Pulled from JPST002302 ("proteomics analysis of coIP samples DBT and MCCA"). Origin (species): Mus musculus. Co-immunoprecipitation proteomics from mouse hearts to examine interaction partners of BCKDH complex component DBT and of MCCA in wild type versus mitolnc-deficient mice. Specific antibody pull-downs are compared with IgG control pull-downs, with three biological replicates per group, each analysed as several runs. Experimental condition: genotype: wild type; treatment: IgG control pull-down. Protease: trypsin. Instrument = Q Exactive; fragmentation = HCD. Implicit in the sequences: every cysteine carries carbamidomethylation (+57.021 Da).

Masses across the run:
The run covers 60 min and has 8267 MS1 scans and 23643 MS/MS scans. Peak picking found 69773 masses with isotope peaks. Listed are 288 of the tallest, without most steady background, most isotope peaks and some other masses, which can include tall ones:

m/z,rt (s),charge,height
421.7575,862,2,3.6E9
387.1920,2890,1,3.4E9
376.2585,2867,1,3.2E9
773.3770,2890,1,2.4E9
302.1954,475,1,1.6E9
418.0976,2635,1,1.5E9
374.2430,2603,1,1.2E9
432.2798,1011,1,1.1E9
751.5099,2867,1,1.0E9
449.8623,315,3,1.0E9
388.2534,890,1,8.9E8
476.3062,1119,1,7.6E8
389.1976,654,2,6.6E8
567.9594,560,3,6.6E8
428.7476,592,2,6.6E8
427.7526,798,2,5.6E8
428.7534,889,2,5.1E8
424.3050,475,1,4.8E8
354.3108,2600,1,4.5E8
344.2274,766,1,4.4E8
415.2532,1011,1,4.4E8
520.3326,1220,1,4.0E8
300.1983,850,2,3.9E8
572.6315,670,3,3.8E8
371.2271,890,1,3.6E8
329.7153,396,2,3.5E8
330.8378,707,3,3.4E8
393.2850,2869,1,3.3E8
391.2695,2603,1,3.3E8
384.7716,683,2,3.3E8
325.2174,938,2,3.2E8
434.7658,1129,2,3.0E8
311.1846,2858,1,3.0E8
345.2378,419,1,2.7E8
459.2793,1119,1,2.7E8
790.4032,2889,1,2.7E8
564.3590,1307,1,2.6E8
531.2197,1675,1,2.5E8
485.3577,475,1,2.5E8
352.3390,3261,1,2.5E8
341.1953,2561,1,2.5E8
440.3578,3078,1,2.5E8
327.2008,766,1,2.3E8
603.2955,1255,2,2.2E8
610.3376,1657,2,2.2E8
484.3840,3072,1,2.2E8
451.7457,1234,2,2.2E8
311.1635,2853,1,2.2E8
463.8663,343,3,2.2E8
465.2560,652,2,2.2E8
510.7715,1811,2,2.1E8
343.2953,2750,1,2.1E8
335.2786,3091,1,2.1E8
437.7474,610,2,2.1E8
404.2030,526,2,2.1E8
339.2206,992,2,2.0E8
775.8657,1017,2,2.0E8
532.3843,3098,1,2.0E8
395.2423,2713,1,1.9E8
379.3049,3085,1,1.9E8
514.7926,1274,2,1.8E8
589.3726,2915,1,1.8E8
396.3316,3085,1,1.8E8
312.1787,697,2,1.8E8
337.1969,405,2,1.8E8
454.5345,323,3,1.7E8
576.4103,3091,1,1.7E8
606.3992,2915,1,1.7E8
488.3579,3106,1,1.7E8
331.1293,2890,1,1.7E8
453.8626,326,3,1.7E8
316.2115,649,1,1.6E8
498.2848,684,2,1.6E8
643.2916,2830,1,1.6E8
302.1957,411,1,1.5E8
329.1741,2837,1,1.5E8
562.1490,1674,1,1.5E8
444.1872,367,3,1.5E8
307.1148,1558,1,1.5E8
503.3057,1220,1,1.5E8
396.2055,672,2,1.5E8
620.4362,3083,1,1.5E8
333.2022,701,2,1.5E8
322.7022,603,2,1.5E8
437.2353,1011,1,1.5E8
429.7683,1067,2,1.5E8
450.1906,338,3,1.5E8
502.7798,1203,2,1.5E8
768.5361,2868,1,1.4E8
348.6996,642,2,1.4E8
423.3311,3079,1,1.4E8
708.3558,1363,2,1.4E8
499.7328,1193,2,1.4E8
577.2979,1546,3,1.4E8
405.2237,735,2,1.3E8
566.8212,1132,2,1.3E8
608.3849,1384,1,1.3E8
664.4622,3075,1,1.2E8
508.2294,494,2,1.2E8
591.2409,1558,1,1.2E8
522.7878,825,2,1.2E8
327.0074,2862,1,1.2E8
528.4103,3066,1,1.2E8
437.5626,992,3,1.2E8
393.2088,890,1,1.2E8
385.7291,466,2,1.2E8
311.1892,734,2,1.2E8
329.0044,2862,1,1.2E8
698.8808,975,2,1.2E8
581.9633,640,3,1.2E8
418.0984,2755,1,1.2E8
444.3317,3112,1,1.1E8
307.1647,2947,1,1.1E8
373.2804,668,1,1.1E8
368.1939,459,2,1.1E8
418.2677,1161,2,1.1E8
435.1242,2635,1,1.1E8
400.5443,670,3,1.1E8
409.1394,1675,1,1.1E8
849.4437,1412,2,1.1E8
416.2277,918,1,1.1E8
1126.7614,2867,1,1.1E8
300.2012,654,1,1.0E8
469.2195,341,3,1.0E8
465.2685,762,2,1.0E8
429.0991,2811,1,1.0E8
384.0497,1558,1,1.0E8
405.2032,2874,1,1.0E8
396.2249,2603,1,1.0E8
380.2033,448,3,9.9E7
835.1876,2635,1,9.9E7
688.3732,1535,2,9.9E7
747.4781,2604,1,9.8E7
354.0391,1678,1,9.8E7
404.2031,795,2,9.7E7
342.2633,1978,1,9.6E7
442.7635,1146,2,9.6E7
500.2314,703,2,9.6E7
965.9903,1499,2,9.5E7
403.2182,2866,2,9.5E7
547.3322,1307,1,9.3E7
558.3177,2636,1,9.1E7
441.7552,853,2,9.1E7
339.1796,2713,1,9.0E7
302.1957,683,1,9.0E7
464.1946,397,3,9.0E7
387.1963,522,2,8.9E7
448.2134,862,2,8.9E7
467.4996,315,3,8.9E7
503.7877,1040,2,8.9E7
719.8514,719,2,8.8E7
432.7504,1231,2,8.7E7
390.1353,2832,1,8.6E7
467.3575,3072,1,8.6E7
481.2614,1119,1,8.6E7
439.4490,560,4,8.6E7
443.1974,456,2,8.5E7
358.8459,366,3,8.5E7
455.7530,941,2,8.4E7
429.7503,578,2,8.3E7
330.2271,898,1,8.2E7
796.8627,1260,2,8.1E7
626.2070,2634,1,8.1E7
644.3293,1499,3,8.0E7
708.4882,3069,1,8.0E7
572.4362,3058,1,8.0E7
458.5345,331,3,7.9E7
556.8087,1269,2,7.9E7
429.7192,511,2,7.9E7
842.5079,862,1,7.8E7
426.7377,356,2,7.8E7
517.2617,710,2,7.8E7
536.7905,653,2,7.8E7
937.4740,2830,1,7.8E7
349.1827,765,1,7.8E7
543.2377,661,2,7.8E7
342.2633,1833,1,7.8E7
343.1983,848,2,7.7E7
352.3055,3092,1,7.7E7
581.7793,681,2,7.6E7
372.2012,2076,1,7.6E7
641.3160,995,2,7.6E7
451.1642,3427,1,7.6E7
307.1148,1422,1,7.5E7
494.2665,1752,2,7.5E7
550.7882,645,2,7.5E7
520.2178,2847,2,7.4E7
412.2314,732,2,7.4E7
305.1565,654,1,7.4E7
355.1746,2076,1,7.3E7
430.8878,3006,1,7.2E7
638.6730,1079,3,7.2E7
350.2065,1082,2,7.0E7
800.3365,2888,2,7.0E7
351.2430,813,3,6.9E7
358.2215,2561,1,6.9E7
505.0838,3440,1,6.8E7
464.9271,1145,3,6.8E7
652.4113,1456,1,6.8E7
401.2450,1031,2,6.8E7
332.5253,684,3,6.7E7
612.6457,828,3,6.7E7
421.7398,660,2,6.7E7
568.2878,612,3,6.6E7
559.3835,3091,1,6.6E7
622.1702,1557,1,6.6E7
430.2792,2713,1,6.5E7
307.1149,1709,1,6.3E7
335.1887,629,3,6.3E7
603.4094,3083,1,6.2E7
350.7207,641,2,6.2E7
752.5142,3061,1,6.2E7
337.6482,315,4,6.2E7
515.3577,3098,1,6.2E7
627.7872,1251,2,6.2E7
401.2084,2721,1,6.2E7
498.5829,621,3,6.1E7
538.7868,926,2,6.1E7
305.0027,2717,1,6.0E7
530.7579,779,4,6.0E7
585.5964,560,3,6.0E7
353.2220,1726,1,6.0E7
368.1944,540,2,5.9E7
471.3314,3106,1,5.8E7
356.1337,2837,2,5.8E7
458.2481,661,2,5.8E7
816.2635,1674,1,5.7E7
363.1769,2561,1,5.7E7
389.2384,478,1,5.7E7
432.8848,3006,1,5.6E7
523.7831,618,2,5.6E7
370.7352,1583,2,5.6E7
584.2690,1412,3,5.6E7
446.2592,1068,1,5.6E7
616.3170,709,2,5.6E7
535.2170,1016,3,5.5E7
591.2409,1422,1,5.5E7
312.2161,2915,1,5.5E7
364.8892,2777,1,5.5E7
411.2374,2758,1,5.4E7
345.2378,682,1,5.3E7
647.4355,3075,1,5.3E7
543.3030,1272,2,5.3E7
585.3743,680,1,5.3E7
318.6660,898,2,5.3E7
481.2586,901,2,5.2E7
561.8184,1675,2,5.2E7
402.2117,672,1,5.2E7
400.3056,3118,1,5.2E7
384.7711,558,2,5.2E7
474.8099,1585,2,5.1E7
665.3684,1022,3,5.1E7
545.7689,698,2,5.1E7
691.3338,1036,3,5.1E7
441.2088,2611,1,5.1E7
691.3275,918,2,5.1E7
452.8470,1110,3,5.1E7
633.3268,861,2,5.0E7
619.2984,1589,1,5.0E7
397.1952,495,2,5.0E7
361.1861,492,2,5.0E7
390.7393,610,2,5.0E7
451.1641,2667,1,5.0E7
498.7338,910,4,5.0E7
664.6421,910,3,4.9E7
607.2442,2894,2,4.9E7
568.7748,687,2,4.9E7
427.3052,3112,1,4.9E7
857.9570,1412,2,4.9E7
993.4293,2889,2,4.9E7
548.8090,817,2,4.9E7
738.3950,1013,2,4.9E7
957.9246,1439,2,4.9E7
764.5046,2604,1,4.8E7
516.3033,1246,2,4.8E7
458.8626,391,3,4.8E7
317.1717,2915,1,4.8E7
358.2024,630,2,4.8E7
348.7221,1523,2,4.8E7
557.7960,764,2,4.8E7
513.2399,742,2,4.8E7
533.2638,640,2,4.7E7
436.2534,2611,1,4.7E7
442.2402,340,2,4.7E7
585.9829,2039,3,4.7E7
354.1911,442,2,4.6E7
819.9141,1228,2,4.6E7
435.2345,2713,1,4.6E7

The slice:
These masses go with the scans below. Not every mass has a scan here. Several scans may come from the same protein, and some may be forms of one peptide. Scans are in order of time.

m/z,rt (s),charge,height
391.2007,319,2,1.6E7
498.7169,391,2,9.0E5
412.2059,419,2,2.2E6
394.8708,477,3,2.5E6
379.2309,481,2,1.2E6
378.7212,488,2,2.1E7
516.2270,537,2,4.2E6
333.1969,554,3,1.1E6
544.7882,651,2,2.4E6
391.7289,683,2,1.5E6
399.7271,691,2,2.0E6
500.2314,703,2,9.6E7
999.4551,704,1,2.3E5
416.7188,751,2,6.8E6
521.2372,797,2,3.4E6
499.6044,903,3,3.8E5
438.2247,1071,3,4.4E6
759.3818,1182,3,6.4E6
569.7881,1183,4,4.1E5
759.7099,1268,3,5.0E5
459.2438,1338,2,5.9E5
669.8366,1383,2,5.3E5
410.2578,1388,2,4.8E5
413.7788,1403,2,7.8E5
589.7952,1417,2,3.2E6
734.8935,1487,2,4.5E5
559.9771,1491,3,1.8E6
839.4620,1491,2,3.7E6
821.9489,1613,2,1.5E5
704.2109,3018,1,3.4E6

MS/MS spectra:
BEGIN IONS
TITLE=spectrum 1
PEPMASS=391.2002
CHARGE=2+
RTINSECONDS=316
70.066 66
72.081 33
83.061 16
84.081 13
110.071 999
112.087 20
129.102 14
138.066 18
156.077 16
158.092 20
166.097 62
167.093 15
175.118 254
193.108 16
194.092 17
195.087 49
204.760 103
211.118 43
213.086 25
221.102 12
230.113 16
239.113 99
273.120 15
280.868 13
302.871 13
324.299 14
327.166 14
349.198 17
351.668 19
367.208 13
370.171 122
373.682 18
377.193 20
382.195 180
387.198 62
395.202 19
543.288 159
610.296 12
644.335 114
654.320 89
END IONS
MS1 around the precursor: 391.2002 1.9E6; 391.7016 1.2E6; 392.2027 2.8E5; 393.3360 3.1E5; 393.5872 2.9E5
Likeliest peptide: HTGVPDR (prob. 0.95)
Ions assigned: immonium P at 70.066, immonium V at 72.081, immonium H at 110.071, immonium R-17 at 112.087, y1-17 at 158.092, y1 at 175.118, a2 at 211.118, int PD at 213.086, b2-18 at 221.102, b2 at 239.113, y2-17 at 273.120, a4 at 367.208, y3-17 at 370.171, b4-18 at 377.193, precursor-18(2+) at 382.195, y3 at 387.198, b4 at 395.202, y5 at 543.288, y6 at 644.335

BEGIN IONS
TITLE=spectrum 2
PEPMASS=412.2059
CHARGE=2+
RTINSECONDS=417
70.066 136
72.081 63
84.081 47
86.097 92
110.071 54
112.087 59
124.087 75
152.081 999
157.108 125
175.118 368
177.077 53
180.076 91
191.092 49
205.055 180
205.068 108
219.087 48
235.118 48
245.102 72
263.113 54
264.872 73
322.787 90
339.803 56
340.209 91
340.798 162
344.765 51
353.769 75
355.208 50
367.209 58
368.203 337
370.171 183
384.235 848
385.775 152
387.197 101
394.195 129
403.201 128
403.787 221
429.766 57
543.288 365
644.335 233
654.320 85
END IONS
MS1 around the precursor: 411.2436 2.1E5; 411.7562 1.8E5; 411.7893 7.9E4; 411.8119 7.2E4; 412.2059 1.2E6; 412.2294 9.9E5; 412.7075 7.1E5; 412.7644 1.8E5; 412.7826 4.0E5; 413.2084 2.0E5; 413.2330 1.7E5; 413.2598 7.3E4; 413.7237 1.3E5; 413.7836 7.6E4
Compared with scan 1, this peptide measures about 42.01 Da heavier. Shared peaks include scan 1's y1, y3, y5 and y6.
Likeliest peptide: [+42.0106]-HTGVPDR (prob. 0.90)
Ions assigned: immonium P at 70.066, immonium V at 72.081, immonium H at 110.071, immonium R-17 at 112.087, a1 at 152.081, y1-18 at 157.108, y1 at 175.118, b1 at 180.076, b2-18 at 263.113, y3-17 at 370.171, y3 at 387.197, precursor-18(2+) at 403.201, y5 at 543.288, y6 at 644.335

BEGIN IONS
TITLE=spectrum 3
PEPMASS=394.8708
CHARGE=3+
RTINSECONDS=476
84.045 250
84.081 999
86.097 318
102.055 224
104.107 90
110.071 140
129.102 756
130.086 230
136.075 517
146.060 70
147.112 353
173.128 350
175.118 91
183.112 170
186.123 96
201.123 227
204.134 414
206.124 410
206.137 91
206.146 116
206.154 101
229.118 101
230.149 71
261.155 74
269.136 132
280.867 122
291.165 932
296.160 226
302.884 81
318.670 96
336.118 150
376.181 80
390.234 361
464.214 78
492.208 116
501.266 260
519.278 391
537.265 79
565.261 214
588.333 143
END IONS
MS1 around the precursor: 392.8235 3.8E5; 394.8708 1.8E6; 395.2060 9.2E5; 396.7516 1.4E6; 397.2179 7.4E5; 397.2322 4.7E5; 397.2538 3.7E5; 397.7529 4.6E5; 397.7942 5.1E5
Likeliest peptide: TKDGYVEVSGK (prob. 0.99)
Ions assigned: immonium E-18 at 84.045, immonium K-17 at 84.081, immonium E at 102.055, y1-18 at 129.102, y1-17 at 130.086, immonium Y at 136.075, y1 at 147.112, y2-18 at 186.123, y2 at 204.134, b2 at 230.149, y3 at 291.165, int DGY at 336.118, y4 at 390.234, int KDGY at 464.214, y5-18 at 501.266, y5 at 519.278, a5 at 537.265, b5 at 565.261

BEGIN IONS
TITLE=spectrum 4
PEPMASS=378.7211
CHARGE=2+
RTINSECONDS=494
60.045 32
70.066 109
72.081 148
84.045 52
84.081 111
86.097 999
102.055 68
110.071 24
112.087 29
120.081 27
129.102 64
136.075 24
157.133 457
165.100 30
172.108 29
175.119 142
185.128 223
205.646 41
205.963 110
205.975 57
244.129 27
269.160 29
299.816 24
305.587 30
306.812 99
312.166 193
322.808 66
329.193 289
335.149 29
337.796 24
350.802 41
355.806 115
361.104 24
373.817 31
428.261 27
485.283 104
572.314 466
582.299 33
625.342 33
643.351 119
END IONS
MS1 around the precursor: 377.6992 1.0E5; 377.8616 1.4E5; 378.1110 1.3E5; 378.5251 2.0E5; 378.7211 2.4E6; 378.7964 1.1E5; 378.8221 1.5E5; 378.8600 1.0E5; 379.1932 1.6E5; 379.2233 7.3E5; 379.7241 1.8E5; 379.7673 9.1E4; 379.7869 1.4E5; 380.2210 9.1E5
Likeliest peptide: LASGVPGR (prob. 0.99)
Ions assigned: immonium S at 60.045, immonium P at 70.066, immonium V at 72.081, immonium L/I at 86.097, immonium R-17 at 112.087, a2 at 157.133, y1 at 175.119, b2 at 185.128, int SGV at 244.129, y3-17 at 312.166, y3 at 329.193, y4 at 428.261, y5 at 485.283, y6 at 572.314, y7-18 at 625.342, y7 at 643.351

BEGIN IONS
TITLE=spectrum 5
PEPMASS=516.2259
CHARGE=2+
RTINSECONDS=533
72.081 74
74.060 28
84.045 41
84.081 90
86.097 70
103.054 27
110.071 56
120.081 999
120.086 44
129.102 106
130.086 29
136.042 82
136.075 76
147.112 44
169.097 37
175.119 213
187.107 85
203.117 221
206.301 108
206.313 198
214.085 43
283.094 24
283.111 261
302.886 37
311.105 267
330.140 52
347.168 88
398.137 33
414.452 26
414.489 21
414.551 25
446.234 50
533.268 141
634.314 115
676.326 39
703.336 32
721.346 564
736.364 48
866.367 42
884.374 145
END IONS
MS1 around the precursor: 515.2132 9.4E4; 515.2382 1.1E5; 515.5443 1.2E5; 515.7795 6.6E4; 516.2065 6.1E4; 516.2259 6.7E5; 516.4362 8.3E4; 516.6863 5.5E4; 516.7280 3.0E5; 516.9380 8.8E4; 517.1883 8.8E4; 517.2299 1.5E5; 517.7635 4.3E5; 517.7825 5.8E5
Likeliest peptide: FM[+31.9898]STSVGDR (prob. 0.90)
Ions assigned: immonium V at 72.081, immonium T at 74.060, immonium F at 120.081, int SV-18 at 169.097, y1 at 175.119, int SV at 187.107, a2 at 283.111, b2 at 311.105, y3-17 at 330.140, y3 at 347.168, b3 at 398.137, y4 at 446.234, y5 at 533.268, y6 at 634.314, y7-18 at 703.336, y7 at 721.346, y8-18 at 866.367, y8 at 884.374

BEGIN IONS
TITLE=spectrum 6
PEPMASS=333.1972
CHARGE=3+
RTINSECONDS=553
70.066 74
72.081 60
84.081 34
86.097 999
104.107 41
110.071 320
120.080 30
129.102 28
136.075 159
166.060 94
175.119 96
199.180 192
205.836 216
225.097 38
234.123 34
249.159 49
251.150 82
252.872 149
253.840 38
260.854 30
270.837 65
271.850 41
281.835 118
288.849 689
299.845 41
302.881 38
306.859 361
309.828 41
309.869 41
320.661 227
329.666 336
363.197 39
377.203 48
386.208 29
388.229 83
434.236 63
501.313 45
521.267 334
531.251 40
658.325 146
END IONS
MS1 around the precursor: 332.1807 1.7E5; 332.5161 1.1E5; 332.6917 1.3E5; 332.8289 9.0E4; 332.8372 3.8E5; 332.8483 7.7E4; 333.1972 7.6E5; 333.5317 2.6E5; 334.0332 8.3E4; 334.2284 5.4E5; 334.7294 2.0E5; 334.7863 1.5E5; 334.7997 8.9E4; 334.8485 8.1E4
Likeliest peptide: LLIHSASTR (prob. 0.99)
Ions assigned: immonium L/I at 86.097, immonium H at 110.071, y1 at 175.119, a2 at 199.180, int HS at 225.097, int IH at 251.150, y6-18(2+) at 320.661, y6(2+) at 329.666, y3 at 363.197, y7-18(2+) at 377.203, y7(2+) at 386.208, y4 at 434.236, y5 at 521.267, y6 at 658.325

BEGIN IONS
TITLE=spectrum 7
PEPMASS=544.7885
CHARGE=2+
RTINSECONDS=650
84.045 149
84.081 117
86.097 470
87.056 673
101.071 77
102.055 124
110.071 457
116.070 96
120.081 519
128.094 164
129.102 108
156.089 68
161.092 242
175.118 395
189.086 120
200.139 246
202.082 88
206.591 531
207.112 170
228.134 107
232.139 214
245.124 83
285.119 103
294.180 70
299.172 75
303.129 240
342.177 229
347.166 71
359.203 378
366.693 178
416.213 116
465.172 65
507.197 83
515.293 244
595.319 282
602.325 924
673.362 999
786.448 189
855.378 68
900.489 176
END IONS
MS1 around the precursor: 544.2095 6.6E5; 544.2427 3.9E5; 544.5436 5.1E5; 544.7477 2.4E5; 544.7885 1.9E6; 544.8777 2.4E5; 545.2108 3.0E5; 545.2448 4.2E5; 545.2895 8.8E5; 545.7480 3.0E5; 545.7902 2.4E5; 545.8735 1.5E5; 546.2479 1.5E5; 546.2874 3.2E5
Likeliest peptide: TSNLASGVPSR (prob. 0.99)
Ions assigned: immonium L/I at 86.097, immonium N at 87.056, a2 at 161.092, y1 at 175.118, b2 at 189.086, int NL-28 at 200.139, int SN at 202.082, int NL at 228.134, y2-17 at 245.124, b3-18 at 285.119, int NLA at 299.172, b3 at 303.129, y3-17 at 342.177, y3 at 359.203, b4 at 416.213, y5 at 515.293, y6 at 602.325, y7 at 673.362, y8 at 786.448, y9 at 900.489

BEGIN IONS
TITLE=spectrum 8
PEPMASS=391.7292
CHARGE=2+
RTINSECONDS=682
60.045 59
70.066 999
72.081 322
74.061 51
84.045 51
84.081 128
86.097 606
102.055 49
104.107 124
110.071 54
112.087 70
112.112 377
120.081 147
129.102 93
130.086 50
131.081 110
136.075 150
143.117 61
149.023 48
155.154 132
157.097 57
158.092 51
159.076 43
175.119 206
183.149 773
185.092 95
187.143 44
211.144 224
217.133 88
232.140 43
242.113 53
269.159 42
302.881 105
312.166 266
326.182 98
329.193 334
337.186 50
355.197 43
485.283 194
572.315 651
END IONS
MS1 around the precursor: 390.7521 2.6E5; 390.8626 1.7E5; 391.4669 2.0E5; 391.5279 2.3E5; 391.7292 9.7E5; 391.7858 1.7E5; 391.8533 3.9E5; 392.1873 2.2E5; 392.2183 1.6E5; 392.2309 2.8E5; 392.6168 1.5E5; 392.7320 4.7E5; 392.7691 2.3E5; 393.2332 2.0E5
Against scan 4, this peptide measures about 26.02 Da heavier. The peaks in common include scan 4's y1, y3, y5 and y6. Moved by the same mass: that scan's b2 to 211.144.
Likeliest peptide: [+26.0157]-LASGVPGR (prob. 0.85)
Ions assigned: immonium S at 60.045, immonium P at 70.066, immonium V at 72.081, immonium L/I at 86.097, immonium R-17 at 112.087, a1 at 112.112, int GV-28 at 129.102, int AS-28 at 131.081, int GV at 157.097, y1-17 at 158.092, int AS at 159.076, y1 at 175.119, a2 at 183.149, b2 at 211.144, y2 at 232.140, y3-17 at 312.166, y3 at 329.193, b4-18 at 337.186, b4 at 355.197, y5 at 485.283, y6 at 572.315

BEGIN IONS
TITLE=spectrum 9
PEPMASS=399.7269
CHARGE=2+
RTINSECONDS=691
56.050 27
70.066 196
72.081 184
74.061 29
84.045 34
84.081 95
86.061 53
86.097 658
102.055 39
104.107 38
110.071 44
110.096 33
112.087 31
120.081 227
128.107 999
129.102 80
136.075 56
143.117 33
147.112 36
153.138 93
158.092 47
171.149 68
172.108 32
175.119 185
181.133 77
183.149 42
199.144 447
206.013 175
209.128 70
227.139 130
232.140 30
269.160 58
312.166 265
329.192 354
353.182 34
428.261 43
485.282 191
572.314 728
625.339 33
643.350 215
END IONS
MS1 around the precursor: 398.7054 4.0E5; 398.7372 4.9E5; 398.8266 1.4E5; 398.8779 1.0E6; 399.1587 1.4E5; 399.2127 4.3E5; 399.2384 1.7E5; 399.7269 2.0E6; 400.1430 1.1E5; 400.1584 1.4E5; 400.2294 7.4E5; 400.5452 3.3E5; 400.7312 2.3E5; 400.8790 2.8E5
Against scan 4, this peptide measures about 42.01 Da heavier. Shared peaks include scan 4's y1, y3, y4, y5, y6 and y7. Shifted by that mass: that scan's b2 to 227.139.
Likeliest peptide: [+42.0106]-LASGVPGR (prob. 0.85)
Ions assigned: immonium P at 70.066, immonium V at 72.081, immonium L/I at 86.097, immonium R-17 at 112.087, a1 at 128.107, y1-17 at 158.092, y1 at 175.119, a2 at 199.144, b2-18 at 209.128, b2 at 227.139, y2 at 232.140, y3-17 at 312.166, y3 at 329.192, b4-18 at 353.182, y4 at 428.261, y5 at 485.282, y6 at 572.314, y7-18 at 625.339, y7 at 643.350

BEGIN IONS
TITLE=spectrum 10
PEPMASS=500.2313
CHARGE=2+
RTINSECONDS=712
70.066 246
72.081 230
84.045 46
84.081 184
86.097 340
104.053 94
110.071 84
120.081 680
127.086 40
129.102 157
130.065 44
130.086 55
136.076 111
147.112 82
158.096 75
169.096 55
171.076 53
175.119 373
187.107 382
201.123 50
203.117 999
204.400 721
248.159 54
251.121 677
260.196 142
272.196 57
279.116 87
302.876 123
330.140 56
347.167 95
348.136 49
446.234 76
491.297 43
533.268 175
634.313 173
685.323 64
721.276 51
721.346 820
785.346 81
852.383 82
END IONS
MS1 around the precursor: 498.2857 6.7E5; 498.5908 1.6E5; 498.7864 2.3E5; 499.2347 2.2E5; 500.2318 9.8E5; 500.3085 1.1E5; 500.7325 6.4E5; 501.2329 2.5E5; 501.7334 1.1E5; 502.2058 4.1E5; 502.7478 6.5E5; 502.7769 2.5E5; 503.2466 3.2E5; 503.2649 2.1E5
Compared with scan 5, this peptide measures about 31.99 Da lighter. Shared peaks include scan 5's y1, y3, y4, y5, y6 and y7. Shifted by that mass: that scan's b2 to 279.116, y8 to 852.383.
Likeliest peptide: FMSTSVGDR (prob. 0.99)
Ions assigned: immonium V at 72.081, immonium M at 104.053, immonium F at 120.081, int SV-18 at 169.096, y1 at 175.119, int SV at 187.107, a2 at 251.121, b2 at 279.116, y3-17 at 330.140, y3 at 347.167, b3-18 at 348.136, y4 at 446.234, y5 at 533.268, y6 at 634.313, y7 at 721.346, y8 at 852.383

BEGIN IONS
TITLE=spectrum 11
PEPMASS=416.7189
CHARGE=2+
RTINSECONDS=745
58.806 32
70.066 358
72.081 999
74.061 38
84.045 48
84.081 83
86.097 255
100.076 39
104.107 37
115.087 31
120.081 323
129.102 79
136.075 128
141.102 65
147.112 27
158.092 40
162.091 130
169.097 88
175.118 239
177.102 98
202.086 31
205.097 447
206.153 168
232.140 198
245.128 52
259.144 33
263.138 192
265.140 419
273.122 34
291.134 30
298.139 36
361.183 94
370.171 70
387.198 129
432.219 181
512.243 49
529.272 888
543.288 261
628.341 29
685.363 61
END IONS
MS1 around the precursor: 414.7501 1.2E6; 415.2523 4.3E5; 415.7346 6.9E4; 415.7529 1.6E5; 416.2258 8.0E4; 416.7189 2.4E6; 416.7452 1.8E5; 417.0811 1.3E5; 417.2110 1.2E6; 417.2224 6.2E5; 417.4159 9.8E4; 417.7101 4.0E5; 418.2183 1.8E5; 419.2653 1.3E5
Likeliest peptide: FGVPAEGR (prob. 0.99)
Ions assigned: immonium P at 70.066, immonium V at 72.081, immonium E-18 at 84.045, immonium F at 120.081, int PA-28 at 141.102, y1-17 at 158.092, int PA at 169.097, y1 at 175.118, a2 at 177.102, b2 at 205.097, y2 at 232.140, y5(2+) at 265.140, int PAE at 298.139, y3 at 361.183, y4 at 432.219, y5-17 at 512.243, y5 at 529.272, y6 at 628.341, y7 at 685.363

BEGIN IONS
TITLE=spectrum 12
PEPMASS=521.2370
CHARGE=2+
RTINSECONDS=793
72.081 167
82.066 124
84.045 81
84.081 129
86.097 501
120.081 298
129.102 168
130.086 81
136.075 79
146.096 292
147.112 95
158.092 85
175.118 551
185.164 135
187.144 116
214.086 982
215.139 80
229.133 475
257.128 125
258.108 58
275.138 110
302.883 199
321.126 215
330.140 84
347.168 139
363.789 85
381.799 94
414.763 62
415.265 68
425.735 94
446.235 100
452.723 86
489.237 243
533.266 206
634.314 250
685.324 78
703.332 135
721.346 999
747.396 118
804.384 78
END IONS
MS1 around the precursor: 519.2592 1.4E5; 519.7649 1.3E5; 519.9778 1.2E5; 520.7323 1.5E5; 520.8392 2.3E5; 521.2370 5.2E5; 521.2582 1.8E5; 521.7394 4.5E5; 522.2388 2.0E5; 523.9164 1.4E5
Compared with scan 10, this peptide measures about 42.01 Da heavier. Recurring here: scan 10's y1, y3, y4, y5, y6 and y7. Shifted by that mass: scan 10's b2 to 321.126.
Likeliest peptide: [+26.0157]-FM[+15.9949]STSVGDR (prob. 0.85)
Ions assigned: immonium V at 72.081, immonium F at 120.081, a1 at 146.096, y1-17 at 158.092, y1 at 175.118, b2-64 at 257.128, b2 at 321.126, y3-17 at 330.140, y3 at 347.168, y4 at 446.235, precursor-64(2+) at 489.237, y5 at 533.266, y6 at 634.314, y7-18 at 703.332, y7 at 721.346, y8-64 at 804.384

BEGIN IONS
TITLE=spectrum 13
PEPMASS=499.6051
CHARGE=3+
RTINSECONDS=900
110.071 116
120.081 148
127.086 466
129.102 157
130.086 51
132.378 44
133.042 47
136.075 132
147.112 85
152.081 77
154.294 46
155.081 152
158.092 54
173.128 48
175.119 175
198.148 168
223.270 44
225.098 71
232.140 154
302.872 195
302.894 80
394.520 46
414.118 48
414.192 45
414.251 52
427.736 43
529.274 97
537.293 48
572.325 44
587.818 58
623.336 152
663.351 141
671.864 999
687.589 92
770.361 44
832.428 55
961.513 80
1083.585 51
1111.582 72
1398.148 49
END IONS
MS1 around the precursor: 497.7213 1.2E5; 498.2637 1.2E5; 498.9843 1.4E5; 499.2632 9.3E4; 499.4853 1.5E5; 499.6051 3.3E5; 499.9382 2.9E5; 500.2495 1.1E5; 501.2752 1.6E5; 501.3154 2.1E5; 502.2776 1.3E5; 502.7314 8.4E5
Relative to scan 11, the neutral mass is about 664.37 Da heavier. Recurring here: that scan's y1, y2 and y5.
Likeliest peptide: GPPATAR[+14.0157]FGVPAEGR (prob. 0.85)
Ions assigned: immonium F at 120.081, a2 at 127.086, b2 at 155.081, y1-17 at 158.092, y1 at 175.119, y2 at 232.140, y5 at 529.274, y10(2+) at 537.293, y11(2+) at 587.818, y12(2+) at 623.336, y13-17(2+) at 663.351, y13(2+) at 671.864, y8 at 832.428

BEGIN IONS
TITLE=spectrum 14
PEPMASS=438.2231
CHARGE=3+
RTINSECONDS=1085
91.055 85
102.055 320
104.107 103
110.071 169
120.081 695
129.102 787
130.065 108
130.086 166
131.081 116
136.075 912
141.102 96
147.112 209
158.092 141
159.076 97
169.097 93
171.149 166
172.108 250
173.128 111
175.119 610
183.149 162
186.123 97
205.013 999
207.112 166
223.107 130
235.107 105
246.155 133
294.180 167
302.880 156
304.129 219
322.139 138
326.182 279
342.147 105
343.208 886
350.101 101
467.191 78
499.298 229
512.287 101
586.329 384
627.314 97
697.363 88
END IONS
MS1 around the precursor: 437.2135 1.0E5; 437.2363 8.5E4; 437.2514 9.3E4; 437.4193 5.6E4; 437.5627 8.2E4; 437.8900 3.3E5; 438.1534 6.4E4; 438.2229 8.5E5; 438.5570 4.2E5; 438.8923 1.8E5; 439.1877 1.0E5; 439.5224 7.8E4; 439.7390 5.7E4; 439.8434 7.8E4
Likeliest peptide: YASYLESGVPAR (prob. 0.99)
Ions assigned: immonium E at 102.055, int AS-28 at 131.081, immonium Y at 136.075, int PA-28 at 141.102, y1-17 at 158.092, int AS at 159.076, int PA at 169.097, y3(2+) at 172.108, y1 at 175.119, a2 at 207.112, b2 at 235.107, y2 at 246.155, b3-18 at 304.129, b3 at 322.139, y3-17 at 326.182, y3 at 343.208, b4-18 at 467.191, y5 at 499.298, y6 at 586.329, y7-18 at 697.363

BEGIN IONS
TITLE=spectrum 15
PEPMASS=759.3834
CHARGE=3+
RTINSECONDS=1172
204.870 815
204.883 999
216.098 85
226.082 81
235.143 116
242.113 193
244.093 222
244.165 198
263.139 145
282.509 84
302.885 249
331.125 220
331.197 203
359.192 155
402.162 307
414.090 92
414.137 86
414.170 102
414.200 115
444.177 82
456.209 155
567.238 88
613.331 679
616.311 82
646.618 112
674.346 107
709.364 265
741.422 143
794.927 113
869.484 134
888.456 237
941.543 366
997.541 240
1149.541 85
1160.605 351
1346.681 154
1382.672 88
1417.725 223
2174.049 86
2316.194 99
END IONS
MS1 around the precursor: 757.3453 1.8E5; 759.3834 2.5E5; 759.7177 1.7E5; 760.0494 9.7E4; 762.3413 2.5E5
Likeliest peptide: ASQDVSTAVAWYQQKPGQSPK (prob. 0.99)
Ions assigned: y2 at 244.165, int SQD at 331.125, y3 at 331.197, int VSTA at 359.192, b4 at 402.162, y6 at 613.331, y12(2+) at 709.364, y7 at 741.422, y8 at 869.484, y16(2+) at 888.456, y9 at 997.541, y10 at 1160.605, y11 at 1346.681, y12 at 1417.725

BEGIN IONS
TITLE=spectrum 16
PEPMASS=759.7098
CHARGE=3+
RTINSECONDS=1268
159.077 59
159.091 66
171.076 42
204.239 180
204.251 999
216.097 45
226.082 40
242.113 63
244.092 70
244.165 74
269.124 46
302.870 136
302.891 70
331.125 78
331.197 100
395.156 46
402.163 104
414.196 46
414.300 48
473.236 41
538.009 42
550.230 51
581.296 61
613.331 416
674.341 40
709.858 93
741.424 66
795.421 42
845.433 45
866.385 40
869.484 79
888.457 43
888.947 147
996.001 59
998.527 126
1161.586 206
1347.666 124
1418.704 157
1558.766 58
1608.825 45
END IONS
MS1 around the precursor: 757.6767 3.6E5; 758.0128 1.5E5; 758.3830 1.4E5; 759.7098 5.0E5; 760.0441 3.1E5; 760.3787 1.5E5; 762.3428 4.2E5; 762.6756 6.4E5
Relative to scan 15, this peptide measures about 0.98 Da heavier. The peaks in common include scan 15's b4, y2, y3, y6, y7 and y8. Shifted by that mass, divided by the ion's charge: that scan's y9 to 998.527, y10 to 1161.586, y11 to 1347.666, y12 to 1418.704, y12(2+) to 709.858.
Likeliest peptide: ASQDVSTAVAWYQ[+0.9840]QKPGQSPK (prob. 0.95)
Ions assigned: b2 at 159.077, immonium W at 159.091, int SQ at 216.097, int QD at 244.092, y2 at 244.165, b3-18 at 269.124, int SQD at 331.125, y3 at 331.197, b4 at 402.163, int AWYQ[+0.9840] at 550.230, y10(2+) at 581.296, y6 at 613.331, y11(2+) at 674.341, y12(2+) at 709.858, y7 at 741.424, y15(2+) at 845.433, y8 at 869.484, y16(2+) at 888.947, y18(2+) at 996.001, y9 at 998.527, y10 at 1161.586, y11 at 1347.666, y12 at 1418.704

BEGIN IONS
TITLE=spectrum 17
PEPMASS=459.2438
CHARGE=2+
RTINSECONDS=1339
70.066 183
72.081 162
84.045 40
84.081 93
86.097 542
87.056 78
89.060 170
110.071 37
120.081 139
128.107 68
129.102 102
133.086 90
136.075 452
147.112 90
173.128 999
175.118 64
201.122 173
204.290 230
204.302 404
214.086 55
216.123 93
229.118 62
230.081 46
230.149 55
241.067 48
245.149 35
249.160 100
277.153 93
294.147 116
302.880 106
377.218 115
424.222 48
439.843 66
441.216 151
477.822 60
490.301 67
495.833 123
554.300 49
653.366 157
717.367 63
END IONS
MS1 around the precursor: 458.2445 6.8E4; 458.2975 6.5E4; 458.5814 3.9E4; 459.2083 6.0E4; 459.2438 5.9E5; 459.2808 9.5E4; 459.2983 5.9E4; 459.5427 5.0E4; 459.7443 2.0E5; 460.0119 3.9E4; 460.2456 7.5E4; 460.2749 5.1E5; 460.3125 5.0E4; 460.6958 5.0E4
Likeliest peptide: SIYLFM[+15.9949]K (prob. 0.99)
Ions assigned: immonium K-17 at 84.081, immonium L/I at 86.097, immonium F at 120.081, y1-18 at 129.102, immonium Y at 136.075, y1 at 147.112, a2 at 173.128, b2 at 201.122, y2-64 at 230.149, int IY-28 at 249.160, int IY at 277.153, y2 at 294.147, y3-64 at 377.218, int YLF at 424.222, y3 at 441.216, y4-64 at 490.301, y4 at 554.300, y5-64 at 653.366, y5 at 717.367

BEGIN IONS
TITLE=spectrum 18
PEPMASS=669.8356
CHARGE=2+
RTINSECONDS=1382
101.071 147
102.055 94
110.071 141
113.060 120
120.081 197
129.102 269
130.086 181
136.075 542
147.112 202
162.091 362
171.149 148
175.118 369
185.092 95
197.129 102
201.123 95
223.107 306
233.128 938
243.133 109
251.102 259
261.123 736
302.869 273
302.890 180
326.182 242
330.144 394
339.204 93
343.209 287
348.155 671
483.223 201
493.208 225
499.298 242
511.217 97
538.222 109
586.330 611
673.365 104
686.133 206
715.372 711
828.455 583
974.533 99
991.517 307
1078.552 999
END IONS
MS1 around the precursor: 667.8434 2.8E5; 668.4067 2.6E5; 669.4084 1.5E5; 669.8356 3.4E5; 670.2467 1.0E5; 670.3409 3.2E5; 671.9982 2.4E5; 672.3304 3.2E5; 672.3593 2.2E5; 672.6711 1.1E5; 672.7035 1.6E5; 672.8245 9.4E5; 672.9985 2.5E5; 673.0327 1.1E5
Relative to scan 14, the neutral mass is about 26.01 Da heavier. The peaks in common include that scan's y1, y3, y5 and y6. Moved by the same mass: scan 14's b2 to 261.123, b3 to 348.155.
Likeliest peptide: [+26.0157]-YASYLESGVPAR (prob. 0.85)
Ions assigned: immonium E at 102.055, immonium Y at 136.075, a1 at 162.091, y1 at 175.118, int VP at 197.129, int SY-28 at 223.107, a2 at 233.128, int LE at 243.133, int SY at 251.102, b2 at 261.123, y3-17 at 326.182, b3-18 at 330.144, y3 at 343.209, b3 at 348.155, a4 at 483.223, b4-18 at 493.208, y5 at 499.298, b4 at 511.217, y6 at 586.330, y7 at 715.372, y8 at 828.455, y9 at 991.517, y10 at 1078.552

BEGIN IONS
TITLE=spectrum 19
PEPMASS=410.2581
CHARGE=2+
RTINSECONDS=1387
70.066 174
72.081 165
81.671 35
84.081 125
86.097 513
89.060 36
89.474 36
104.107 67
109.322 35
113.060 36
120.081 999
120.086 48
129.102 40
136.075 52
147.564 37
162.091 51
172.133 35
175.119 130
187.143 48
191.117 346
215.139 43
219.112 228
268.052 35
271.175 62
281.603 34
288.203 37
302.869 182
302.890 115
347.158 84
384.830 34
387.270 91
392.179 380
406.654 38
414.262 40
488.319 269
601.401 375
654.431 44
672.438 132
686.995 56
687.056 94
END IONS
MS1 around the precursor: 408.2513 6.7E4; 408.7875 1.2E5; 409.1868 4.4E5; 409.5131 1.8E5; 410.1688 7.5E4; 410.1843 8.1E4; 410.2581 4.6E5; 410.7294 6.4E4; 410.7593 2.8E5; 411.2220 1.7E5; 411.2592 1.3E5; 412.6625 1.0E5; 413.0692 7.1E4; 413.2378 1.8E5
Likeliest peptide: FALTVIR (prob. 0.99)
Ions assigned: immonium V at 72.081, immonium L/I at 86.097, immonium F at 120.081, y1 at 175.119, int LT-28 at 187.143, a2 at 191.117, int LT at 215.139, b2 at 219.112, y2-17 at 271.175, y2 at 288.203, y3 at 387.270, y4 at 488.319, y5 at 601.401, y6-18 at 654.431, y6 at 672.438

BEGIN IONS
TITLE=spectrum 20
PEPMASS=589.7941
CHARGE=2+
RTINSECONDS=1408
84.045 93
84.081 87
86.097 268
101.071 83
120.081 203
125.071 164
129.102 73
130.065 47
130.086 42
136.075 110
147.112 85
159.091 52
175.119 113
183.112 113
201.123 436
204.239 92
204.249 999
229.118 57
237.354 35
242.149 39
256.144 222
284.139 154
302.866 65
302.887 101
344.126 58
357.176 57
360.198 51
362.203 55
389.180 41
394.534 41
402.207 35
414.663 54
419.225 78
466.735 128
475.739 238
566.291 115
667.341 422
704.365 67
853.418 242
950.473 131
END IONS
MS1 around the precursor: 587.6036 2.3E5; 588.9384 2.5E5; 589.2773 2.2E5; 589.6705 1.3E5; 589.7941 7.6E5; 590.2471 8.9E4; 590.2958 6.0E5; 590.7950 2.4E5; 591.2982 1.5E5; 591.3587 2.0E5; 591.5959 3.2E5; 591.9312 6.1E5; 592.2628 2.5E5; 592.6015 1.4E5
Likeliest peptide: EVPWTFGGGTK (prob. 0.99)
Ions assigned: immonium E-18 at 84.045, immonium K-17 at 84.081, immonium F at 120.081, y1-18 at 129.102, y1-17 at 130.086, y1 at 147.112, immonium W at 159.091, a2 at 201.123, b2 at 229.118, int PW-28 at 256.144, int PW at 284.139, y4 at 362.203, y5 at 419.225, y9-18(2+) at 466.735, y9(2+) at 475.739, y6 at 566.291, y7 at 667.341, y8 at 853.418, y9 at 950.473

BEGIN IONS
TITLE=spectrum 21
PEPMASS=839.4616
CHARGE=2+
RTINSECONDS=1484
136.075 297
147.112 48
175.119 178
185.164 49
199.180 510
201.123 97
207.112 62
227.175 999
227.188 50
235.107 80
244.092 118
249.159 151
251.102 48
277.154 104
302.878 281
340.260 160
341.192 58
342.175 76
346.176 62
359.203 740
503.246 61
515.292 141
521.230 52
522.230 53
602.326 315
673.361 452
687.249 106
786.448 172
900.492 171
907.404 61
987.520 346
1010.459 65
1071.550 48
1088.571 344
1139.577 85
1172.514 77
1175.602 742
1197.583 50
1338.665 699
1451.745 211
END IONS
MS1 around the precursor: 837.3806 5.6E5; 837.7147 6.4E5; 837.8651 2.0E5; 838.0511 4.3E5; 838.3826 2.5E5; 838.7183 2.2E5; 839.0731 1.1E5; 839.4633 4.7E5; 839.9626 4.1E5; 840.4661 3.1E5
Relative to scan 7, this peptide measures about 589.35 Da heavier. Shared peaks include that scan's y1, y3, y5, y6, y7, y8 and y9.
Likeliest peptide: LLIYSTSNLASGVPSR (prob. 0.99)
Ions assigned: immonium Y at 136.075, y1 at 175.119, a2 at 199.180, b2 at 227.175, int IY-28 at 249.159, int YS at 251.102, int IY at 277.154, b3 at 340.260, y3-18 at 341.192, y3-17 at 342.175, y3 at 359.203, y5 at 515.292, y6 at 602.326, y7 at 673.361, y8 at 786.448, y9 at 900.492, y10 at 987.520, y11-17 at 1071.550, y11 at 1088.571, y12 at 1175.602, y13 at 1338.665, y14 at 1451.745

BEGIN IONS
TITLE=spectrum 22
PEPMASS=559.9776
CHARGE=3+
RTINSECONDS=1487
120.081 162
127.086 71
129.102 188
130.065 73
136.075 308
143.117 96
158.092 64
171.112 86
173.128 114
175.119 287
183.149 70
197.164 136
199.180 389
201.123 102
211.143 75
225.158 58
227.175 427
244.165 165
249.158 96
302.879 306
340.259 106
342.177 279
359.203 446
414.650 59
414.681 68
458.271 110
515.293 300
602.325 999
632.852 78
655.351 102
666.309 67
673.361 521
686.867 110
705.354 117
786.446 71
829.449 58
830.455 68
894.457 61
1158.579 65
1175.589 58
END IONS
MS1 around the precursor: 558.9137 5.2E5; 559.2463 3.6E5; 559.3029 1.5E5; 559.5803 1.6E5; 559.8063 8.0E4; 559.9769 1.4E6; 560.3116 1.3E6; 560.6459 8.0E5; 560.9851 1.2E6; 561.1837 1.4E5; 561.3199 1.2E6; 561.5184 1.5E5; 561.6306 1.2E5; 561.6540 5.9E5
Same neutral mass as scan 21, at another charge and at about the same time. The peaks in common include that scan's b3, y1, y3, y5, y6, y7, y8 and y12.
Likeliest peptide: LLIYSTSNLASGVPSR (prob. 0.99)
Ions assigned: immonium Y at 136.075, y1-17 at 158.092, y1 at 175.119, a2 at 199.180, b2 at 227.175, b3 at 340.259, y3-17 at 342.177, y3 at 359.203, y4 at 458.271, y5 at 515.293, y6 at 602.325, y7-18 at 655.351, y7 at 673.361, y8 at 786.446, y12-17 at 1158.579, y12 at 1175.589

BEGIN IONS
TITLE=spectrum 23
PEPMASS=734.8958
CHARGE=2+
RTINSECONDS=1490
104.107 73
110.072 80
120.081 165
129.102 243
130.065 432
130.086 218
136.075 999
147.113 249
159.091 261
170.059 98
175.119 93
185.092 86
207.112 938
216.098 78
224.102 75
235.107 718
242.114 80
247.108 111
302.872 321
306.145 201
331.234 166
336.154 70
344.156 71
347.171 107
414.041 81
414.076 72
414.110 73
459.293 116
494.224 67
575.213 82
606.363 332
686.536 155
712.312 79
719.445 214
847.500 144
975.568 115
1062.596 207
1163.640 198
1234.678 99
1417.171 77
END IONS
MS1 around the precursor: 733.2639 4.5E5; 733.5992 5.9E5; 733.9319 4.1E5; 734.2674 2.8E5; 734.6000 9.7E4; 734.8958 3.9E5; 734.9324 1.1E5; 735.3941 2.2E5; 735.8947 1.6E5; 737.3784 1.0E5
Likeliest peptide: AYATSQQIFQAIK (prob. 0.99)
Ions assigned: immonium F at 120.081, y1-18 at 129.102, y1-17 at 130.086, immonium Y at 136.075, y1 at 147.113, a2 at 207.112, int SQ at 216.098, b2 at 235.107, b3 at 306.145, y3 at 331.234, int YAT at 336.154, int SQQ at 344.156, int FQA at 347.171, y4 at 459.293, b5 at 494.224, y5 at 606.363, y6 at 719.445, y7 at 847.500, y8 at 975.568, y9 at 1062.596, y10 at 1163.640, y11 at 1234.678

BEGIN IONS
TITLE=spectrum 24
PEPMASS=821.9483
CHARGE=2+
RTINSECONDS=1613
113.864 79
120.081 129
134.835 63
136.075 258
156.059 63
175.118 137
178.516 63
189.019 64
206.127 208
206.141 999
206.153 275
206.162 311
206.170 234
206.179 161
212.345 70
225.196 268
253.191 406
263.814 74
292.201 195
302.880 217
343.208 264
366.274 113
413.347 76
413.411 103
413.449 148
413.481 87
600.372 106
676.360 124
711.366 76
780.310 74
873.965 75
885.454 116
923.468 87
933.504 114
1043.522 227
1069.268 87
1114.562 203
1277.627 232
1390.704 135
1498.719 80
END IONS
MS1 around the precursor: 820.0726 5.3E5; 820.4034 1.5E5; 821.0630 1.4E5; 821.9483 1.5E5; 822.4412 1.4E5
Likeliest peptide: [+26.0157]-LLIYAASNQGSGVPAR (prob. 0.35)
Ions assigned: immonium Y at 136.075, y1 at 175.118, a2 at 225.196, b2 at 253.191, y3 at 343.208, b3 at 366.274, b5 at 600.372, y9 at 885.454, y11 at 1043.522, y12 at 1114.562, y13 at 1277.627, y14 at 1390.704

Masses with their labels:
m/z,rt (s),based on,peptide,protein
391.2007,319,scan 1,HTGVPDR,Igkv6-25
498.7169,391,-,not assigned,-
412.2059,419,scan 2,[+42.0106]-HTGVPDR,Igkv6-25
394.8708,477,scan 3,TKDGYVEVSGK,Hspb8
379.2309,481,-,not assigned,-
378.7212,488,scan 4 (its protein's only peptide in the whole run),LASGVPGR,Igkv4-63 (rests on one peptide)
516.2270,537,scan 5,FM[+31.9898]STSVGDR,Igkv6-17
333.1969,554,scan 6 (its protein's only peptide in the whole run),LLIHSASTR,Igkv18-36 (rests on one peptide)
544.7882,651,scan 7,TSNLASGVPSR,Igkv4-80
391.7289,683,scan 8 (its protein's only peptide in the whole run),[+26.0157]-LASGVPGR,Igkv4-63 (rests on one peptide)
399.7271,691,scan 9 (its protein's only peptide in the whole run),[+42.0106]-LASGVPGR,Igkv4-63 (rests on one peptide)
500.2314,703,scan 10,FMSTSVGDR,Igkv6-17
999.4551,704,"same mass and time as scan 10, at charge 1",FMSTSVGDR,Igkv6-17
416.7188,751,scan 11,FGVPAEGR,Hspb8
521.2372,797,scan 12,[+26.0157]-FM[+15.9949]STSVGDR,Igkv6-17
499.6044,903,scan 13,GPPATAR[+14.0157]FGVPAEGR,Hspb8
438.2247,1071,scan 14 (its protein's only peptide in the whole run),YASYLESGVPAR,Ig Vkappa (rests on one peptide)
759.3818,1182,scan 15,ASQDVSTAVAWYQQKPGQSPK,Igkv6-25
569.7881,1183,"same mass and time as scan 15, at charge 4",ASQDVSTAVAWYQQKPGQSPK,Igkv6-25
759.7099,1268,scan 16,ASQDVSTAVAWYQ[+0.9840]QKPGQSPK,Igkv6-25
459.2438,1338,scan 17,SIYLFM[+15.9949]K,Apool
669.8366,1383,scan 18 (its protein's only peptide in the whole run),[+26.0157]-YASYLESGVPAR,Ig Vkappa (rests on one peptide)
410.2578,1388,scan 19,FALTVIR,Tigar
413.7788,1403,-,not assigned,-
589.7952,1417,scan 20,EVPWTFGGGTK,Ig kappa chain V-III region PC 2880/PC 1229 (P01654)
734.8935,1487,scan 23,AYATSQQIFQAIK,Apool
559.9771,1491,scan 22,LLIYSTSNLASGVPSR,Igkv4-80
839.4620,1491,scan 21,LLIYSTSNLASGVPSR,Igkv4-80
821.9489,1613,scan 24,[+26.0157]-LLIYAASNQGSGVPAR (only a guess),"Ig kappa chain V-III region PC 2880/PC 1229 (P01654), if the peptide is right"
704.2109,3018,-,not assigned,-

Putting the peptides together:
- Scans 1, 2, 15 and 16: 2 peptides of Immunoglobulin kappa chain variable 6-25 (Igkv6-25, A0A140T8N7). These scans cover residues 45-65 and 75-81 of its 115 residues.
- Scans 3, 11 and 13: 3 peptides of Heat shock protein beta-8 (Hspb8, Q9JK92). These scans cover residues 72-86 and 114-124 of its 196 residues.
- Scans 7, 21 and 22: 2 peptides of Immunoglobulin kappa variable 4-80 (Igkv4-80, A0A075B5L7). These scans cover residues 67-82 of its 116 residues.
- Scans 17 and 23: 2 peptides of MICOS complex subunit Mic27 (Apool, Q78IK4). These scans cover residues 81-87 and 168-180 of its 265 residues.